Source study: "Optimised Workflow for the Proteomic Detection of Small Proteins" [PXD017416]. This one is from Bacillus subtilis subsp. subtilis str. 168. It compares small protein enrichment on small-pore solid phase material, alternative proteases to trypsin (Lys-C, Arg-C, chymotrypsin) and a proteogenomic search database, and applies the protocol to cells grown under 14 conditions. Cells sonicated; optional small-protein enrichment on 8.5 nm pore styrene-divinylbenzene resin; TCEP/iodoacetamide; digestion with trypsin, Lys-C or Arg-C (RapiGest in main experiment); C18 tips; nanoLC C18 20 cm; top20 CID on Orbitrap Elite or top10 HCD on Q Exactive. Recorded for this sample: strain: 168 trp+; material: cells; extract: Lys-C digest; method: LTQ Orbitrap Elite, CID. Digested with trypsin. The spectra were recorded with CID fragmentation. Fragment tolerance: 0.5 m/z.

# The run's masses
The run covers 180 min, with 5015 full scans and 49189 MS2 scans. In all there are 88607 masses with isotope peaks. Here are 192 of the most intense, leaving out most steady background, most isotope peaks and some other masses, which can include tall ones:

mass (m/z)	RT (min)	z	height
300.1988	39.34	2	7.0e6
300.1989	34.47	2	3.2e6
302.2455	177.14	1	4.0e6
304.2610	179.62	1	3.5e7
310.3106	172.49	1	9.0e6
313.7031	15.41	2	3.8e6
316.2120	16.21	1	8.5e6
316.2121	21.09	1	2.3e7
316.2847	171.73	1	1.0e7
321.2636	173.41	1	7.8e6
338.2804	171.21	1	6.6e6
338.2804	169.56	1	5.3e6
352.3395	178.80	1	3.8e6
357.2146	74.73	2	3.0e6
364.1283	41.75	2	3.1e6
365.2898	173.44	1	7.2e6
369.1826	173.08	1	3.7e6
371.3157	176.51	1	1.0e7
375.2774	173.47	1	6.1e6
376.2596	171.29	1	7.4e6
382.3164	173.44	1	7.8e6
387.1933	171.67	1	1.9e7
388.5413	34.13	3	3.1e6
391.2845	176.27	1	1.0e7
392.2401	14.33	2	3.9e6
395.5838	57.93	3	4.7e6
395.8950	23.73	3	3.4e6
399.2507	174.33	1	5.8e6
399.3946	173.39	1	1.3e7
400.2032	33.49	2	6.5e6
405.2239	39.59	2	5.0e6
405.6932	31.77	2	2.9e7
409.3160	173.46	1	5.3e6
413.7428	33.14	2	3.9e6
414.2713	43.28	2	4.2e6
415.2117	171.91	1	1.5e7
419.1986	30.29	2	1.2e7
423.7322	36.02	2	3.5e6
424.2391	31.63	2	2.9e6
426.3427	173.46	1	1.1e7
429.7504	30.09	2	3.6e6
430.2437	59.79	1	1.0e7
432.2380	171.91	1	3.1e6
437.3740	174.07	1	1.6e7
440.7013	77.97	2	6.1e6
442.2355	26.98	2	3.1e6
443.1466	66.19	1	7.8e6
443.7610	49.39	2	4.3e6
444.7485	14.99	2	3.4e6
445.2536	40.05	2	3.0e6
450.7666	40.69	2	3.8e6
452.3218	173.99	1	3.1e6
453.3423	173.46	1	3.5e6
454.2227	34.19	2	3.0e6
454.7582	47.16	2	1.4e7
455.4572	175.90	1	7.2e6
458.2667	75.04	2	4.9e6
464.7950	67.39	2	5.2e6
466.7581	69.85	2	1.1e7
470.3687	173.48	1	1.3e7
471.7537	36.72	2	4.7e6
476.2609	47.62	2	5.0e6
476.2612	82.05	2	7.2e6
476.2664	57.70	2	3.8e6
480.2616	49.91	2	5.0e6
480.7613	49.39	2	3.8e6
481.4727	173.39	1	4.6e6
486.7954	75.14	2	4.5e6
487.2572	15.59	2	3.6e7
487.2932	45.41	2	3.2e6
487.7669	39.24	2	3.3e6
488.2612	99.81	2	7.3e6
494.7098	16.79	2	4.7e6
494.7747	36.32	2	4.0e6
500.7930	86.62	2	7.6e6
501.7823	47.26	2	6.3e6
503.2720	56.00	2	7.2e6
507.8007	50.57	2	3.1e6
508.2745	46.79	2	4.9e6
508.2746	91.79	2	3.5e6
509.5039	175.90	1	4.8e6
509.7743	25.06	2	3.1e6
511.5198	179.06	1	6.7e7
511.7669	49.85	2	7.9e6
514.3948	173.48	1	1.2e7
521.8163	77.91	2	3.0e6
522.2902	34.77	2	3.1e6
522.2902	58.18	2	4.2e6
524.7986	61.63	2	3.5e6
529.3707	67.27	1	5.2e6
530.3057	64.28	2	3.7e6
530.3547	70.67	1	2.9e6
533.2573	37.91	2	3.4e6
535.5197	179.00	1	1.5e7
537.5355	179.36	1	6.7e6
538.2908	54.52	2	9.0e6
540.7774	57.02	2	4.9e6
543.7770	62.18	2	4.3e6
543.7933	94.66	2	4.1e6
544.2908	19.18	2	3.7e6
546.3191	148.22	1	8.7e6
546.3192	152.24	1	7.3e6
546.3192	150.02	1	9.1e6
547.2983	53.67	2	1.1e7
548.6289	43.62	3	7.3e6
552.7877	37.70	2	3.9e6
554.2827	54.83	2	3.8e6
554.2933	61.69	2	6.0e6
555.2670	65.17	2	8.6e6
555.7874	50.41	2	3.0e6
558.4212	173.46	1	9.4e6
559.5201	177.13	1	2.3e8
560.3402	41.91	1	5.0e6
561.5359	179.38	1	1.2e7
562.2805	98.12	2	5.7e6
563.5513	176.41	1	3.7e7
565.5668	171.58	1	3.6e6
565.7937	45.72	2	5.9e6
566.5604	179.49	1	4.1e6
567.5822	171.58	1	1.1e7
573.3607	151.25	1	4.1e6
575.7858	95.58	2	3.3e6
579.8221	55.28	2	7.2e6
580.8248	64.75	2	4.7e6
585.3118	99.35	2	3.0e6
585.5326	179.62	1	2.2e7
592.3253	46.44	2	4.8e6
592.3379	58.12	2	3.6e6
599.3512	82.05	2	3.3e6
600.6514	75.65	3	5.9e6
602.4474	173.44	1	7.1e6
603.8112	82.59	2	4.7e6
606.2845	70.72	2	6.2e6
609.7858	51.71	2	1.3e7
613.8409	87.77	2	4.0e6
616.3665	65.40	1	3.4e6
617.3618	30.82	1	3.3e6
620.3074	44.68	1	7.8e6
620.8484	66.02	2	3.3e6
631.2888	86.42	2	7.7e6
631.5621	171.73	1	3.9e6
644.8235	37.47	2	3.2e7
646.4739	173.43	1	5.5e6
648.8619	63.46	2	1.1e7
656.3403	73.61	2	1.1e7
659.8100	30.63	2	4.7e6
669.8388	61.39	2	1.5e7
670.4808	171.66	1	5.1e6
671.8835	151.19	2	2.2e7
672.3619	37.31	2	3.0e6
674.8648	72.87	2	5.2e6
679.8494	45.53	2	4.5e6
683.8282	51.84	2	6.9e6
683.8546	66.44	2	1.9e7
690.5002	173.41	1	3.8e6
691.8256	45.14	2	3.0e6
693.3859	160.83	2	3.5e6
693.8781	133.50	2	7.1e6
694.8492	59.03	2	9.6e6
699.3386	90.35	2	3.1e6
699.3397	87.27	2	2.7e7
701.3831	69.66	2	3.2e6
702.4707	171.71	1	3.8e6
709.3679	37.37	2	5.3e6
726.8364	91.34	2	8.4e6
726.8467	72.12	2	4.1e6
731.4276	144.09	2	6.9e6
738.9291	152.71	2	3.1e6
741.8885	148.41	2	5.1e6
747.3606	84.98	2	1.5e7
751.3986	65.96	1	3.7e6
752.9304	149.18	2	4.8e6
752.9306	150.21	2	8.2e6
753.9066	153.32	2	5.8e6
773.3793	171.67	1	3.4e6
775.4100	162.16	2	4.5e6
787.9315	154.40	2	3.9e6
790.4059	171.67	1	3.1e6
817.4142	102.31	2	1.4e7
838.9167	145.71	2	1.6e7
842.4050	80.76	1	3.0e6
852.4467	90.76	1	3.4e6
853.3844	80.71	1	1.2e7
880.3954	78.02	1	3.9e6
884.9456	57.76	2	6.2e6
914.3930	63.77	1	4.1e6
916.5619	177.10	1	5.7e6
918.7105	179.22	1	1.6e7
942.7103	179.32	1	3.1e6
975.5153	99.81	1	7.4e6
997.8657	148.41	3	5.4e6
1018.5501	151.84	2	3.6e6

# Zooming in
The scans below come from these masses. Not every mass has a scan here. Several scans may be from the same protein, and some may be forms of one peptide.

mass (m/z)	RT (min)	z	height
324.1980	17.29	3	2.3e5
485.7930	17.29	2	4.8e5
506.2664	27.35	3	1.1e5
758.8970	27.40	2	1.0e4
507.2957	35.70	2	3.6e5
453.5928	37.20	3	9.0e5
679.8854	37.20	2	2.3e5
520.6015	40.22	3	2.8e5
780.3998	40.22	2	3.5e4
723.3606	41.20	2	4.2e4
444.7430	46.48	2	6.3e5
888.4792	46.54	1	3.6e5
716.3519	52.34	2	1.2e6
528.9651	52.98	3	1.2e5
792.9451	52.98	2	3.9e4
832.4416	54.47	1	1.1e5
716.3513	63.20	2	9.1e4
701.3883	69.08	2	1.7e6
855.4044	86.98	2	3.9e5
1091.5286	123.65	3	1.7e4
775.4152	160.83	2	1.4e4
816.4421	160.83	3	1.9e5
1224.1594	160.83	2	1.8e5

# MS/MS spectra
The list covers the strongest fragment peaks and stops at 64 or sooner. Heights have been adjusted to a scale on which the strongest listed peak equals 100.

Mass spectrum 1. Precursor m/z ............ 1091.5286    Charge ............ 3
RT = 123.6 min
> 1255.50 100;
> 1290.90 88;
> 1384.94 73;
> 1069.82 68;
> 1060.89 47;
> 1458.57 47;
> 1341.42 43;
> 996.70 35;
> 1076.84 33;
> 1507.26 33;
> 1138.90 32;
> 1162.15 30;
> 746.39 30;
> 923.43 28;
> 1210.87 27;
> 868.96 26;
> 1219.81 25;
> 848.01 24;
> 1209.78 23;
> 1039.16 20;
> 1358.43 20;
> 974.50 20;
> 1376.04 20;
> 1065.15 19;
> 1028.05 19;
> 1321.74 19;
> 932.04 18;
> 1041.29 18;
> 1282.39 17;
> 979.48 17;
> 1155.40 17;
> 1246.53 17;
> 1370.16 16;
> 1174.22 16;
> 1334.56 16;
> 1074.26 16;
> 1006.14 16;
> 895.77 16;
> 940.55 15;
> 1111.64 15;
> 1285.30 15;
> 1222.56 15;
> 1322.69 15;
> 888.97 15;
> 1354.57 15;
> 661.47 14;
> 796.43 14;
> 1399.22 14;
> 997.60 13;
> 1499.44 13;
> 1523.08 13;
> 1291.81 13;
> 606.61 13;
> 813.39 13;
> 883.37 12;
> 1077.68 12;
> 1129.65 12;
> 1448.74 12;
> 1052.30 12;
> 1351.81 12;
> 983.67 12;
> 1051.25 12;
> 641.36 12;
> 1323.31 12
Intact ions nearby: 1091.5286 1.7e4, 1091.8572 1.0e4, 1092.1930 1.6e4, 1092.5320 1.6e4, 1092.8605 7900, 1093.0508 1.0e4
Leading candidate: no reliable match

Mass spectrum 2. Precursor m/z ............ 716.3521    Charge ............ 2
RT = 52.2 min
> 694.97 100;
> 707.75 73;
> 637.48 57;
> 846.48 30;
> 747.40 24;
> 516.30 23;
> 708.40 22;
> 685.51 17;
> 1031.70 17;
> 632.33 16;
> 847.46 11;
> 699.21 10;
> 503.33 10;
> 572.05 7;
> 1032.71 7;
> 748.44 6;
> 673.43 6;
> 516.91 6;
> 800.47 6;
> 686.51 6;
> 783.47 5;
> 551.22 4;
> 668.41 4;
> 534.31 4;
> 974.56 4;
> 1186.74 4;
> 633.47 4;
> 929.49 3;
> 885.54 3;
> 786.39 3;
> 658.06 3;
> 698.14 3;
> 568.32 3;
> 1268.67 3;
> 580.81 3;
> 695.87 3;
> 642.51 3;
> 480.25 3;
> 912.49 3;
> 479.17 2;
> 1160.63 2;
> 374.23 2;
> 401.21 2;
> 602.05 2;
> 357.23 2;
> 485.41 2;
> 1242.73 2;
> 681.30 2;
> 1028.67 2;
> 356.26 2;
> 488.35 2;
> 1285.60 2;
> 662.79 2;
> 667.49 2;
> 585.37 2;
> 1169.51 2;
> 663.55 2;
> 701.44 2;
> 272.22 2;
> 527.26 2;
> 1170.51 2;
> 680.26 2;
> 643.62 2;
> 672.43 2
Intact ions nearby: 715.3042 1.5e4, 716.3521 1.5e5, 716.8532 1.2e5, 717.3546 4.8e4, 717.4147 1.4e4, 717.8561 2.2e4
Leading candidate: (+43.01)-DLEGKVDEEQVK (prob. 85%)
Protein: Chaperone protein DnaK (dnaK, P17820)
Identified fragments:
ion	m/z
parent-H2O++	707.75
y11++	637.48
y7+	846.48
y6+	747.40
y9++	516.30
b6+	685.51
y9+	1031.70
y5+	632.33
y7+ isotope	847.46
y4+	503.33
y9+ isotope	1032.71
y6+ isotope	748.44
b7+	800.47
b6+ isotope	686.51
b7-NH3+	783.47
b6-NH3+	668.41
y8+	974.56
y5+ isotope	633.47
b8+	929.49
b5-H2O+	568.32
b11-NH3+	1268.67
y10++	580.81
b8-NH3+	912.49
y10+	1160.63
b3+	401.21
y3-NH3+	357.23
y4-H2O+	485.41
y3-H2O+	356.26
b11+	1285.60
b6-H2O+	667.49
b10-NH3+	1169.51
b2+	272.22
b10-NH3+ isotope	1170.51

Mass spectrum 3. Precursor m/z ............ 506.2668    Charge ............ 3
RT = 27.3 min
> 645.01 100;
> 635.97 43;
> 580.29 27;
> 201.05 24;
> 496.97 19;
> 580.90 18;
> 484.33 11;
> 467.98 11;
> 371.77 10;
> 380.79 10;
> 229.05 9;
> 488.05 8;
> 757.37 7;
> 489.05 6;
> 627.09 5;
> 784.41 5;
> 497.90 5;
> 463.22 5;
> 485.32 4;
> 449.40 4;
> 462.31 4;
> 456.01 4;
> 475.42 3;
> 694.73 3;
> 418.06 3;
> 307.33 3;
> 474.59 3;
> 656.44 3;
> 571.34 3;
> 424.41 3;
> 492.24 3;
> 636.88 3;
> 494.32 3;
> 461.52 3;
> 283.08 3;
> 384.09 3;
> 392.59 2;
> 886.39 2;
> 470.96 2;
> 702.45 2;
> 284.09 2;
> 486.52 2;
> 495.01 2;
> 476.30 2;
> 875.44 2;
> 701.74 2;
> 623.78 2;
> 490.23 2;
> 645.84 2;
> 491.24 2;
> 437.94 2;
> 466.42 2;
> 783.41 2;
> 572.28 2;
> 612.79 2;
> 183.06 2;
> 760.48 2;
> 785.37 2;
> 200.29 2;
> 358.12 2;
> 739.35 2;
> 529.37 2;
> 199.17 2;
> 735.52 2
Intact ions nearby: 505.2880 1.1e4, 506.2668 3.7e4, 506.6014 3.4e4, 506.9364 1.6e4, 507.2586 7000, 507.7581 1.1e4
Leading candidate: DLEGKVDEEQVKK (prob. 99%)
Protein: Chaperone protein DnaK (dnaK, P17820)
Identified fragments:
ion	m/z
y11++	645.01
y11-H2O++	635.97
y10++	580.29
a2+	201.05
y4-H2O+	484.33
y12+++	467.98
y6-H2O++	371.77
y6++	380.79
b2+	229.05
b7+	757.37
b8+	886.39
y7+	875.44

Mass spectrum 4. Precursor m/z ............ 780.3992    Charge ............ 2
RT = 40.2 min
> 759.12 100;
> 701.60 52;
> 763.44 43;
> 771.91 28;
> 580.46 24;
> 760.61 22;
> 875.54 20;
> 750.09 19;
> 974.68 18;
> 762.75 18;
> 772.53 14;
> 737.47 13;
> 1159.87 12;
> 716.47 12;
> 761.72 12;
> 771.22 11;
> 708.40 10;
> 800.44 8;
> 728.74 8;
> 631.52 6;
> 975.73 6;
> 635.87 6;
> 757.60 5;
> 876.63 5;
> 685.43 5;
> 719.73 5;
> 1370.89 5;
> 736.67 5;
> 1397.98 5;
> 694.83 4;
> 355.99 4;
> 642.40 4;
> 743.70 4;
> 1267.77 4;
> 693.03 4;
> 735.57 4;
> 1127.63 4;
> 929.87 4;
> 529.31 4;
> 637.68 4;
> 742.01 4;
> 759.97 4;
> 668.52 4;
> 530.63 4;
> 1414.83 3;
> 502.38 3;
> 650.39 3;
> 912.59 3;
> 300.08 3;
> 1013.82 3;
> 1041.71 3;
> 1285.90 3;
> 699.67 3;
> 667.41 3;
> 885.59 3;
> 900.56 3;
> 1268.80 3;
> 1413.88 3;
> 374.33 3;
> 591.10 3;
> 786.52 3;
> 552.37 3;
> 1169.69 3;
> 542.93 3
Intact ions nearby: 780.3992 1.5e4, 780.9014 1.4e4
Relative to scan 3, this peptide measures about 43.01 Da heavier. Recurring here: scan 3's y7+ and y10++. Moved by the same mass: scan 3's b7+ to 800.44.
Leading candidate: (+43.01)-DLEGKVDEEQVKK (prob. 85%)
Protein: Chaperone protein DnaK (dnaK, P17820)
Identified fragments:
ion	m/z
y12++	701.60
y10++	580.46
y6+	760.61
y7+	875.54
y8+	974.68
y10+	1159.87
y6+ isotope	761.72
parent-H2O++	771.22
b7+	800.44
y5+	631.52
y8+ isotope	975.73
y7+ isotope	876.63
b6+	685.43
b11-H2O+	1267.77
b6-NH3+	668.52
y4+	502.38
b8-NH3+	912.59
b6-H2O+	667.41
b12+	1413.88
y3+	374.33
b10-NH3+	1169.69

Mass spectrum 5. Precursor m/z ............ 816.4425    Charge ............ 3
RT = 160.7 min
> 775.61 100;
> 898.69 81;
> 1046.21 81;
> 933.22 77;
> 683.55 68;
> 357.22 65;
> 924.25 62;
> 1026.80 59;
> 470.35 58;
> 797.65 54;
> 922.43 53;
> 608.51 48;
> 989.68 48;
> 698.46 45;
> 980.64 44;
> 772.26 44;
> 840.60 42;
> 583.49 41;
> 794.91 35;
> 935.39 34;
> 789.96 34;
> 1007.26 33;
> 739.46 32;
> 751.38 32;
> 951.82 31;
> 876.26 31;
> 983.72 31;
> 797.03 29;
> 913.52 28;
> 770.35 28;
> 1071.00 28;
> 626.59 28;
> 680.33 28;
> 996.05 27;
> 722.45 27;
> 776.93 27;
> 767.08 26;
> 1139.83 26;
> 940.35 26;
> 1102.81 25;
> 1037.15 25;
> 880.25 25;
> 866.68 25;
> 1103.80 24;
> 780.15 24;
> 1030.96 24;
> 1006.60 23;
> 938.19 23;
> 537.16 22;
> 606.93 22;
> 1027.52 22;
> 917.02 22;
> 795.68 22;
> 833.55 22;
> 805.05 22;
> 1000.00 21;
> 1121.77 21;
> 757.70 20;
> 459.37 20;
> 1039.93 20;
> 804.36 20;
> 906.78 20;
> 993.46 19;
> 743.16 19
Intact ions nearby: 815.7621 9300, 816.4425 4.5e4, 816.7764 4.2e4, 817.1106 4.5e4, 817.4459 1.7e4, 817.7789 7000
Leading candidate: (+43.01)-DVVLLDVTPLSLGIETMGGVFTK (prob. 90%)
Protein: Chaperone protein DnaK (dnaK, P17820)
Identified fragments:
ion	m/z
y15++	775.61
b8+	898.69
y20++	1046.21
y18++	933.22
b13++	683.55
b3+	357.22
b4+	470.35
b7+	797.65
y6+	608.51
y19++	989.68
b6+	698.46
y8+	840.60
b5+	583.49
y7+	739.46
y7-NH3+	722.45
y11+	1139.83
b18-H2O++	940.35
b20++	1027.52

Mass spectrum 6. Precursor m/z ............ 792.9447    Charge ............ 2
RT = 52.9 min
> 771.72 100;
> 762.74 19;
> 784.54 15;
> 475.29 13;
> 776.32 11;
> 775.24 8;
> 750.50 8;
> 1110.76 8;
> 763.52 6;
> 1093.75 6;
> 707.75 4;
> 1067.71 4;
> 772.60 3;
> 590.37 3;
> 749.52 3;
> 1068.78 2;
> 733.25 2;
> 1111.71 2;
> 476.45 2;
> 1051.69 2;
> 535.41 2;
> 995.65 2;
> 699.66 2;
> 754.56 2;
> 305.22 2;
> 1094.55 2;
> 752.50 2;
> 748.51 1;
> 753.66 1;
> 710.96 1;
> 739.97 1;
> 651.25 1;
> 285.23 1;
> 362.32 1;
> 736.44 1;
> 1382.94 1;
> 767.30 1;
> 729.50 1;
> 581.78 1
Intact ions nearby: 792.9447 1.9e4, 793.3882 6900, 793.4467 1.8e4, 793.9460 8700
Leading candidate: NGIVNVRAK(+43.01)DLGTGK (prob. 85%)
Protein: Chaperone protein DnaK (dnaK, P17820)
Identified fragments:
ion	m/z
y5+	475.29
b10+	1110.76
b10-NH3+	1093.75
y13++	707.75
y6+	590.37
b10+ isotope	1111.71
y5+ isotope	476.45
b9+	995.65
y3+	305.22
b10-NH3+ isotope	1094.55
b3+	285.23

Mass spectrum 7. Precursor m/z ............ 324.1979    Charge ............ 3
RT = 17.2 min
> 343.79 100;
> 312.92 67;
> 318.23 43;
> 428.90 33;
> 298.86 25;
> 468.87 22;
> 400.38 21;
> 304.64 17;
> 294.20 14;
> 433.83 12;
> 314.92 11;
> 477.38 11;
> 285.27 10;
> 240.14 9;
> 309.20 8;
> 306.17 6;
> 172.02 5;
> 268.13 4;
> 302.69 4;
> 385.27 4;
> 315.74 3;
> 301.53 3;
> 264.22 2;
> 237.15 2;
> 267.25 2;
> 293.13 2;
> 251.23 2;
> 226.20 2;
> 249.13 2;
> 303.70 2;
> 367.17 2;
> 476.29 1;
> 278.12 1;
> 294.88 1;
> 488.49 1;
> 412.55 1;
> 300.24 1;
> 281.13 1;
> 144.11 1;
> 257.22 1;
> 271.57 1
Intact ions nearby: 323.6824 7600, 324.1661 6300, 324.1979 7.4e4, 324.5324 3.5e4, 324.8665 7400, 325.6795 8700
Leading candidate: NGIVNVRAK (prob. 99%)
Protein: Chaperone protein DnaK (dnaK, P17820)
Identified fragments:
ion	m/z
y6++	343.79
parent-H2O+++	318.23
y8++	428.90
y7++	400.38
y5++	294.20
b3+	285.27
b2+	172.02
b3-NH3+	268.13
y4++	237.15

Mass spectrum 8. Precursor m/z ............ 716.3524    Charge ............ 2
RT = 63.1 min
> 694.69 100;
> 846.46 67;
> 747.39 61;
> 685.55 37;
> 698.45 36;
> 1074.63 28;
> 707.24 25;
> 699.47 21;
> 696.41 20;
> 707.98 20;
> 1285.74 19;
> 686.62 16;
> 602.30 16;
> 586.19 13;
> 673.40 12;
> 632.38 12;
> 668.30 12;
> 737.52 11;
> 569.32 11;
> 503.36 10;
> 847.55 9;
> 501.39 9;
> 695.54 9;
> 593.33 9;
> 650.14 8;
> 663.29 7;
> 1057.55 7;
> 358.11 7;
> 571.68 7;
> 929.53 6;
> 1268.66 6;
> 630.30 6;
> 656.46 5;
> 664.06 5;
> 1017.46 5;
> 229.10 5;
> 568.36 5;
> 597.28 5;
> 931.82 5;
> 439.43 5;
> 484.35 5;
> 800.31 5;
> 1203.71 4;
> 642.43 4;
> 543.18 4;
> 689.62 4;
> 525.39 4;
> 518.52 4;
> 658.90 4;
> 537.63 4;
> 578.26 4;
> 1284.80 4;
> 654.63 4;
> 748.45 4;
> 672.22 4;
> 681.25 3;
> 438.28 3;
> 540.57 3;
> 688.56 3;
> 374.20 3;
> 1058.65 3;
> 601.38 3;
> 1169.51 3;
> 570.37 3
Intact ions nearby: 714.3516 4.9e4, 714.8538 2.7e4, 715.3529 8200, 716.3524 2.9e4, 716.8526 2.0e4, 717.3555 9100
Same precursor as scan 2, but 11 min later. A modification may sit on another residue here, which would move the fragments between the two sites. Shared peaks include that scan's b6+, b7+, b8+, b11+, y4+, y5+, y6+ and y7+.
Leading candidate: DLEGK(+43.01)VDEEQVK (prob. 90%)
Protein: Chaperone protein DnaK (dnaK, P17820)
Identified fragments:
ion	m/z
y7+	846.46
y6+	747.39
b6+	685.55
y9+	1074.63
parent-H2O++	707.24
b11+	1285.74
b6+ isotope	686.62
y10++	602.30
b5+	586.19
y5+	632.38
b6-NH3+	668.30
b5-NH3+	569.32
y4+	503.36
y7+ isotope	847.55
y10-H2O++	593.33
y11-H2O++	650.14
y9-NH3+	1057.55
b3+	358.11
b8+	929.53
b11-NH3+	1268.66
b2+	229.10
b5-H2O+	568.36
b7+	800.31
y10+	1203.71
y11++	658.90
y6+ isotope	748.45
b10-NH3+	1169.51
b5-NH3+ isotope	570.37

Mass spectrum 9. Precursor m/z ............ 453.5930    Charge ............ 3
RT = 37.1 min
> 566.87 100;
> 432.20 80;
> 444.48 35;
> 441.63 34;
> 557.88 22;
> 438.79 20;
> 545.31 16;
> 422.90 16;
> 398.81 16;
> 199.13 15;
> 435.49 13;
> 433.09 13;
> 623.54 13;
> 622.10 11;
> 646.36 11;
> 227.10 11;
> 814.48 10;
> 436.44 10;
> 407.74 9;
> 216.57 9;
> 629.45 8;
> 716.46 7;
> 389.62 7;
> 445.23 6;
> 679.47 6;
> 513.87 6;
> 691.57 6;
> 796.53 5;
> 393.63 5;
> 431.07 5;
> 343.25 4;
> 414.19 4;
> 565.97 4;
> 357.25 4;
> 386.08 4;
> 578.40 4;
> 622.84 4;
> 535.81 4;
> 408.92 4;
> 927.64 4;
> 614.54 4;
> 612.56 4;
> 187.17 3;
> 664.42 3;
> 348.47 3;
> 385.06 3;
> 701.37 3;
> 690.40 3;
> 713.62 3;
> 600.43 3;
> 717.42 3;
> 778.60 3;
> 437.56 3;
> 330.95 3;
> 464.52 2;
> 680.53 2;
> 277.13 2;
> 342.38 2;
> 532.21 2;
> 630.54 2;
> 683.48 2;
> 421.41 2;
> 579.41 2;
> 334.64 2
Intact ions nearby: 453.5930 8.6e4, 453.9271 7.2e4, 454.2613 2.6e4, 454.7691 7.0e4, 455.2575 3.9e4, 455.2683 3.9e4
Leading candidate: LIDRNTTIPTSK (prob. 99%)
Protein: Chaperone protein DnaK (dnaK, P17820)
Identified fragments:
ion	m/z
y10++	566.87
y4+	432.20
y10-H2O++	557.88
y5+	545.31
b7-H2O++	398.81
a2+	199.13
y4+ isotope	433.09
y11++	623.54
y6+	646.36
b2+	227.10
b7+	814.48
b7++	407.74
y4++	216.57
y4-H2O+	414.19
b6++	357.25
b8+	927.64

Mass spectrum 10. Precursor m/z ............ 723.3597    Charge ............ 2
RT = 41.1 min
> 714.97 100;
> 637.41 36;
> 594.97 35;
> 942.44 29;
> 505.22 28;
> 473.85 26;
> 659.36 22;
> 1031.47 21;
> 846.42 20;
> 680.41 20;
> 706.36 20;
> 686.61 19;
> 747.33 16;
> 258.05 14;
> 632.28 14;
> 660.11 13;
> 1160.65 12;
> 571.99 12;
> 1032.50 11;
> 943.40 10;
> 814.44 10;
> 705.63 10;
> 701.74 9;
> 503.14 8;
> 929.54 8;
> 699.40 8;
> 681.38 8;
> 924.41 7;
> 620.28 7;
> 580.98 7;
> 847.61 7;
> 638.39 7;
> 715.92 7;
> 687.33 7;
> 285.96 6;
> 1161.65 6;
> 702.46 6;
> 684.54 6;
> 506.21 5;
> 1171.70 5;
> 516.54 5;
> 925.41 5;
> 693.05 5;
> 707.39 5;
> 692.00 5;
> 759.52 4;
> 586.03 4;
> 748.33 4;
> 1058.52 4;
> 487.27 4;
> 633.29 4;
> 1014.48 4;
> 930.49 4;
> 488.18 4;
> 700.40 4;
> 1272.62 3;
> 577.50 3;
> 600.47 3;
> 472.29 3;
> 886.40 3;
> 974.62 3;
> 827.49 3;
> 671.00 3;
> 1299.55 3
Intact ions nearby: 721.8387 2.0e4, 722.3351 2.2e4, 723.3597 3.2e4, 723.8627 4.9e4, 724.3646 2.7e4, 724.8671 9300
Relative to scan 8, this peptide measures about 14.01 Da heavier. The peaks in common include scan 8's y4+, y5+, y6+ and y7+. Moved by the same mass: scan 8's b6+ to 699.40, b7+ to 814.44, b11+ to 1299.55.
Leading candidate: (+57.02)-DLEGKVDEEQVK (prob. 90%)
Protein: Chaperone protein DnaK (dnaK, P17820)
Identified fragments:
ion	m/z
y11++	637.41
y9+	1031.47
y7+	846.42
y6+	747.33
a2+	258.05
y5+	632.28
y10+	1160.65
y10-H2O++	571.99
y9+ isotope	1032.50
b7+	814.44
y4+	503.14
b6+	699.40
y7+ isotope	847.61
y10+ isotope	1161.65
y6+ isotope	748.33
y5+ isotope	633.29
y9-NH3+	1014.48
b6+ isotope	700.40
y8+	974.62
b11+	1299.55

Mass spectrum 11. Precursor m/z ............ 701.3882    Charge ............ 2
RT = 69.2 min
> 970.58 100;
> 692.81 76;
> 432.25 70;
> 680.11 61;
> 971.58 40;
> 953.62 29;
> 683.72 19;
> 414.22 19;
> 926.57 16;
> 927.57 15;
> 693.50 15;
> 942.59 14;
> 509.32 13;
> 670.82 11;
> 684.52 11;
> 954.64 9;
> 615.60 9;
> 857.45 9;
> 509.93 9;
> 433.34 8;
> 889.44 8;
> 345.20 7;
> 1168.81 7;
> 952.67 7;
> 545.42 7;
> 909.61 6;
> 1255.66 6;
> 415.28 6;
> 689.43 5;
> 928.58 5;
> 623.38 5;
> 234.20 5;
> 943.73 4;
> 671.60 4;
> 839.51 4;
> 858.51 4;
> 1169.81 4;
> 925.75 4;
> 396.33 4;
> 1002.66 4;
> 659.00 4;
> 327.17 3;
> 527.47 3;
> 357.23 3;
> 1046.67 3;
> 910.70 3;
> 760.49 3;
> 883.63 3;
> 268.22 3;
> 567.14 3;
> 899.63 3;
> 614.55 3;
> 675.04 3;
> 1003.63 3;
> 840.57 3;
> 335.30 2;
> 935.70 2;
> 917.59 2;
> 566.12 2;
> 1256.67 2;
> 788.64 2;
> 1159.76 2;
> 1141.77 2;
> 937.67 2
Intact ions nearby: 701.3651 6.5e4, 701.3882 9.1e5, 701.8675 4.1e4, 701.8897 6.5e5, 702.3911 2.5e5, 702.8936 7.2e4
Against scan 9, this peptide measures about 43.00 Da heavier. Recurring here: scan 9's y4+, y5+ and y11++. Shifted by that mass: that scan's b7+ to 857.45, b8+ to 970.58.
Leading candidate: (+43.01)-LIDRNTTIPTSK (prob. 85%)
Protein: Chaperone protein DnaK (dnaK, P17820)
Identified fragments:
ion	m/z
b8+	970.58
parent-H2O++	692.81
y4+	432.25
b8+ isotope	971.58
b8-NH3+	953.62
y4-H2O+	414.22
a8+	942.59
y9++	509.32
b8-NH3+ isotope	954.64
b7+	857.45
y4+ isotope	433.34
b10+	1168.81
b8-H2O+	952.67
y5+	545.42
b11+	1255.66
y11++	623.38
y2+	234.20
b7-H2O+	839.51
b7+ isotope	858.51
b10+ isotope	1169.81
a3+	357.23
y3+	335.30
b11+ isotope	1256.67

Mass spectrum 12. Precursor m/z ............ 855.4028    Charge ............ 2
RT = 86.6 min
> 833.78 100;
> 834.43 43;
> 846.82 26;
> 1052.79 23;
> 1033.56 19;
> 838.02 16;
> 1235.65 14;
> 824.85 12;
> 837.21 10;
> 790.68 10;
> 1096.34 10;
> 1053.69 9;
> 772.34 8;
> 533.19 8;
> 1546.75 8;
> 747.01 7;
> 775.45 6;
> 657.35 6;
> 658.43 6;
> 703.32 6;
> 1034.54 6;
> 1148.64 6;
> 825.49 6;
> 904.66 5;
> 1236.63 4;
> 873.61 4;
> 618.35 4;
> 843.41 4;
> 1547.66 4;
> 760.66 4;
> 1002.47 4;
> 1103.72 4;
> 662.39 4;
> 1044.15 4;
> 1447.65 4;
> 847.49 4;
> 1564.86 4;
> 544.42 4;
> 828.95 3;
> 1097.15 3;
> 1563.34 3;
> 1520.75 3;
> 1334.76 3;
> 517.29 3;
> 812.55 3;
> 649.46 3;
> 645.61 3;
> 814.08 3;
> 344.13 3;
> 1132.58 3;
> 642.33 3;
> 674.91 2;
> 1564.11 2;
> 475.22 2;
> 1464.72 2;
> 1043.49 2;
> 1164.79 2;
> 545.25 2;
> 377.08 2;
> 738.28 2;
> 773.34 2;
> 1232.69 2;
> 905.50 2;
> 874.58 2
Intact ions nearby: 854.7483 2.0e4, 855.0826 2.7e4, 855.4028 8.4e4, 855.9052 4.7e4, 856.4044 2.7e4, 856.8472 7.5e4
Leading candidate: (+43.01)-SSSGLSDEEIERMVK (prob. 90%)
Protein: Chaperone protein DnaK (dnaK, P17820)
Identified fragments:
ion	m/z
y8+	1033.56
y10+	1235.65
y14++	790.68
y4+	533.19
b14-NH3+	1546.75
y13++	747.01
y6+	775.45
y8+ isotope	1034.54
y9+	1148.64
y7+	904.66
y10+ isotope	1236.63
y10++	618.35
b14-NH3+ isotope	1547.66
y5+	662.39
b13-NH3+	1447.65
b6-H2O+	544.42
y8++	517.29
b4-H2O+	344.13
y11++	674.91
b5+	475.22
b13+	1464.72
y7+ isotope	905.50

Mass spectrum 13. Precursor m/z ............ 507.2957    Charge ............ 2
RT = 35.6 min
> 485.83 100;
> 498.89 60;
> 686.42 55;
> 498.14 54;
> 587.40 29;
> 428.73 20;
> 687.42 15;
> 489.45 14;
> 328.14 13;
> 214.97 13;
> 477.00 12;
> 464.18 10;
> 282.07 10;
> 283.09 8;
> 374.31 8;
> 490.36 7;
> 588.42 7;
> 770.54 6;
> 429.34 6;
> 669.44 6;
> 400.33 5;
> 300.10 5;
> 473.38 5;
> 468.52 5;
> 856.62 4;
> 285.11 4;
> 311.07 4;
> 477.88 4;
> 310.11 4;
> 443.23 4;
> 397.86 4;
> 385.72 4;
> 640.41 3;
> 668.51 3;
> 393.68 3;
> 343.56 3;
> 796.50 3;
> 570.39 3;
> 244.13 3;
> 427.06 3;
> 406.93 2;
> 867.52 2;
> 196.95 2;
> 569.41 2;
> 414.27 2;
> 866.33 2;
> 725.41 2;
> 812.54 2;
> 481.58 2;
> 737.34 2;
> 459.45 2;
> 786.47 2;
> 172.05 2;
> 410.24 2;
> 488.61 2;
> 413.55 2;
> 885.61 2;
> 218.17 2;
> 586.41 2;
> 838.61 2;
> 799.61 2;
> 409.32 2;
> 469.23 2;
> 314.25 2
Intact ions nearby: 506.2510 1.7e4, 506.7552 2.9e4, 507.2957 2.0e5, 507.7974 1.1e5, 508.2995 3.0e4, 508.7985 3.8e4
Relative to scan 7, this peptide measures about 43.00 Da heavier. Recurring here: scan 7's y7++ and y8++. Moved by the same mass: that scan's b2+ to 214.97, b3+ to 328.14.
Leading candidate: (+43.01)-NGIVNVRAK (prob. 75%)
Protein: Chaperone protein DnaK (dnaK, P17820), if the peptide is right
Identified fragments:
ion	m/z
y6+	686.42
parent-H2O++	498.14
y5+	587.40
y8++	428.73
y6+ isotope	687.42
b3+	328.14
b2+	214.97
y3+	374.31
y5+ isotope	588.42
y6-NH3+	669.44
y7++	400.33
y4+	473.38
y8+	856.62
b3-NH3+	311.07
b3-H2O+	310.11
b6+	640.41
b7+	796.50
y5-NH3+	570.39
b8+	867.52
y5-H2O+	569.41
y2+	218.17

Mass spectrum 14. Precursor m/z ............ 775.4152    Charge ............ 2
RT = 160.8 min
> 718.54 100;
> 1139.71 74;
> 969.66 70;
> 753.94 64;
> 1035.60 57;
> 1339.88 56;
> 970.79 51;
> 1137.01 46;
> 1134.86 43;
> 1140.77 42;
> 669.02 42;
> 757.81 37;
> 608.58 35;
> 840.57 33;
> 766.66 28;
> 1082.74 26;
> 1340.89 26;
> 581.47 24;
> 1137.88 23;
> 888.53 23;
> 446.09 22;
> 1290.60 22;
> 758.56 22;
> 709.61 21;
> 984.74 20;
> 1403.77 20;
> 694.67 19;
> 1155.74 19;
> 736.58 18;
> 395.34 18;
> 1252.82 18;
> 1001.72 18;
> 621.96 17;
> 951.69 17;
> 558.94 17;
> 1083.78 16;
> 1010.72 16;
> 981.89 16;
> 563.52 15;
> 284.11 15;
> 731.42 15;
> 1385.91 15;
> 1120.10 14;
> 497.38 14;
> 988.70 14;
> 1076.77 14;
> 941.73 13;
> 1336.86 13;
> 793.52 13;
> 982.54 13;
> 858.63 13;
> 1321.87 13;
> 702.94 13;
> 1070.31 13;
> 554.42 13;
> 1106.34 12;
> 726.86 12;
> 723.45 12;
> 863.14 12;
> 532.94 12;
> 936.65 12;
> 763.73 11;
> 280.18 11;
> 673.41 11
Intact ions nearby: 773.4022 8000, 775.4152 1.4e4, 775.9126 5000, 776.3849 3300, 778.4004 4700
Against scan 5, this peptide measures about 897.49 Da lighter. Recurring here: that scan's y6+, y8+ and y11+.
Leading candidate: PLSLGIETMGGVFTK (prob. 99%)
Protein: Chaperone protein DnaK (dnaK, P17820)
Identified fragments:
ion	m/z
y11+	1139.71
y9+	969.66
y13+	1339.88
y9+ isotope	970.79
y11+ isotope	1140.77
y6+	608.58
y8+	840.57
parent-H2O++	766.66
y10+	1082.74
y13+ isotope	1340.89
b6+	581.47
b14+	1403.77
b12+	1155.74
y3+	395.34
y12+	1252.82
y10+ isotope	1083.78
b6-H2O+	563.52
b14-H2O+	1385.91
b8-H2O+	793.52
y13-H2O+	1321.87

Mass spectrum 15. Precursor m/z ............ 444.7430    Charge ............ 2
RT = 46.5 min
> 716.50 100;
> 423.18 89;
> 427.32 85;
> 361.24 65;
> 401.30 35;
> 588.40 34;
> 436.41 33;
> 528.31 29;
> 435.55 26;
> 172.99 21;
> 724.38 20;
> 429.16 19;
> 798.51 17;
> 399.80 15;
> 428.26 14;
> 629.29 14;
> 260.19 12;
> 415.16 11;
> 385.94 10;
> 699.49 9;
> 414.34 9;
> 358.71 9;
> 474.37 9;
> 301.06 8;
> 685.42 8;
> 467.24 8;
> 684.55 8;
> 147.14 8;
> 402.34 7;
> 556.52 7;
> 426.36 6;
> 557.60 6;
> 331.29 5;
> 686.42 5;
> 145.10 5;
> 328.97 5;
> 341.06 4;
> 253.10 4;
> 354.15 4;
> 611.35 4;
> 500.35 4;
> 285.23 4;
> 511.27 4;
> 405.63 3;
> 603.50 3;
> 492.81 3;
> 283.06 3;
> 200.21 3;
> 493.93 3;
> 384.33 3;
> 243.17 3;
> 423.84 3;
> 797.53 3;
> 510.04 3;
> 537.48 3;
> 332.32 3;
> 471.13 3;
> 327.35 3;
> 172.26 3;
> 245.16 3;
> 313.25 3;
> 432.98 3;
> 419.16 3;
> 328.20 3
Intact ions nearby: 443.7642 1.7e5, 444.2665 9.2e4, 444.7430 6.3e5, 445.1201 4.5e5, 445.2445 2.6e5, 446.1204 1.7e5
Leading candidate: (+43.01)-EQNITIK (prob. 90%)
Protein: Chaperone protein DnaK (dnaK, P17820)
Identified fragments:
ion	m/z
y6+	716.50
y3+	361.24
y5+	588.40
b4+	528.31
parent-H2O++	435.55
b1+	172.99
b6-H2O+	724.38
b5+	629.29
y2+	260.19
b3+	415.16
y6-NH3+	699.49
y6++	358.71
y4+	474.37
b2+	301.06
y1+	147.14
a1+	145.10
b5-H2O+	611.35
b4-NH3+	511.27
b2-H2O+	283.06
y2-NH3+	243.17

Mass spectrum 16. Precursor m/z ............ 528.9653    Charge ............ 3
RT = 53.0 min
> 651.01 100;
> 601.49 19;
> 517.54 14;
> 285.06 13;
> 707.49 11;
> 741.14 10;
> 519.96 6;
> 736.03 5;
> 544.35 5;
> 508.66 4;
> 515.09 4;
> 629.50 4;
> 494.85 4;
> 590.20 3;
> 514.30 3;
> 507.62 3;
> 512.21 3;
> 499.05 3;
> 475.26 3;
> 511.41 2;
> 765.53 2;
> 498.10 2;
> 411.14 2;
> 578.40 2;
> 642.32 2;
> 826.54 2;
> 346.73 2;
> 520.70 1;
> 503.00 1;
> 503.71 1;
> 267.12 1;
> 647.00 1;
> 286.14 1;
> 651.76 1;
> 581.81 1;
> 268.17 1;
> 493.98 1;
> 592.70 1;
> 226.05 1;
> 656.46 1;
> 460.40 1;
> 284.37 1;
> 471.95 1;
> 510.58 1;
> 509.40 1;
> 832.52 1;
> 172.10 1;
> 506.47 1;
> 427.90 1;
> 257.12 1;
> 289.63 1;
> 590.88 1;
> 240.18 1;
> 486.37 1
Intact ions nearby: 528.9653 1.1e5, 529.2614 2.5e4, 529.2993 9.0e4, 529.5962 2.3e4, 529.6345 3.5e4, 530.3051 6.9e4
The same neutral mass as scan 6, in a different charge state and at about the same time. Recurring here: scan 6's b3+, y5+, y6+ and y13++.
Leading candidate: NGIVNVRAK(+43.01)DLGTGK (prob. 80%)
Protein: Chaperone protein DnaK (dnaK, P17820), if the peptide is right
Identified fragments:
ion	m/z
y12++	651.01
y11++	601.49
b3+	285.06
y13++	707.49
y14++	736.03
y10++	544.35
y9++	494.85
y6+	590.20
y5+	475.26
b5+	498.10

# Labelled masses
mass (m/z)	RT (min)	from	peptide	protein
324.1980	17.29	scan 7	NGIVNVRAK	dnaK
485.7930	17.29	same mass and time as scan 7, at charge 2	NGIVNVRAK	dnaK
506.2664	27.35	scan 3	DLEGKVDEEQVKK	dnaK
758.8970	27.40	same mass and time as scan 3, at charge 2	DLEGKVDEEQVKK	dnaK
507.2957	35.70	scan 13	(+43.01)-NGIVNVRAK (uncertain)	dnaK, if the peptide is right
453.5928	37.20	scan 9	LIDRNTTIPTSK	dnaK
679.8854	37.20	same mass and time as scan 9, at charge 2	LIDRNTTIPTSK	dnaK
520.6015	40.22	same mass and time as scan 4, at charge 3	(+43.01)-DLEGKVDEEQVKK	dnaK
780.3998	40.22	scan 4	(+43.01)-DLEGKVDEEQVKK	dnaK
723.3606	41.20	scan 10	(+57.02)-DLEGKVDEEQVK	dnaK
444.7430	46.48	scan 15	(+43.01)-EQNITIK	dnaK
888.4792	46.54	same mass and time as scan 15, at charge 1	(+43.01)-EQNITIK	dnaK
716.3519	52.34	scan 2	(+43.01)-DLEGKVDEEQVK	dnaK
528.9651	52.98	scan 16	NGIVNVRAK(+43.01)DLGTGK (uncertain)	dnaK, if the peptide is right
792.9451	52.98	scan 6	NGIVNVRAK(+43.01)DLGTGK	dnaK
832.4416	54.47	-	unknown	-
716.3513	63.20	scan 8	DLEGK(+43.01)VDEEQVK	dnaK
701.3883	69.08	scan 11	(+43.01)-LIDRNTTIPTSK	dnaK
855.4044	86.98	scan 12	(+43.01)-SSSGLSDEEIERMVK	dnaK
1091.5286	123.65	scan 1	unknown	-
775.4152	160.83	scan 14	PLSLGIETMGGVFTK	dnaK
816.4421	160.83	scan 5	(+43.01)-DVVLLDVTPLSLGIETMGGVFTK	dnaK
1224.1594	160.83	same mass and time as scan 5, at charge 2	(+43.01)-DVVLLDVTPLSLGIETMGGVFTK	dnaK

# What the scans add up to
- Scans 2, 3, 4, 5, 6, 7, 8, 9, 10, 11, 12, 14 and 15: 9 peptides of Chaperone protein DnaK (dnaK, P17820). These scans cover residues 358-392, 451-487 and 522-534 of its 611 residues. Scans 13 and 16 may belong here too.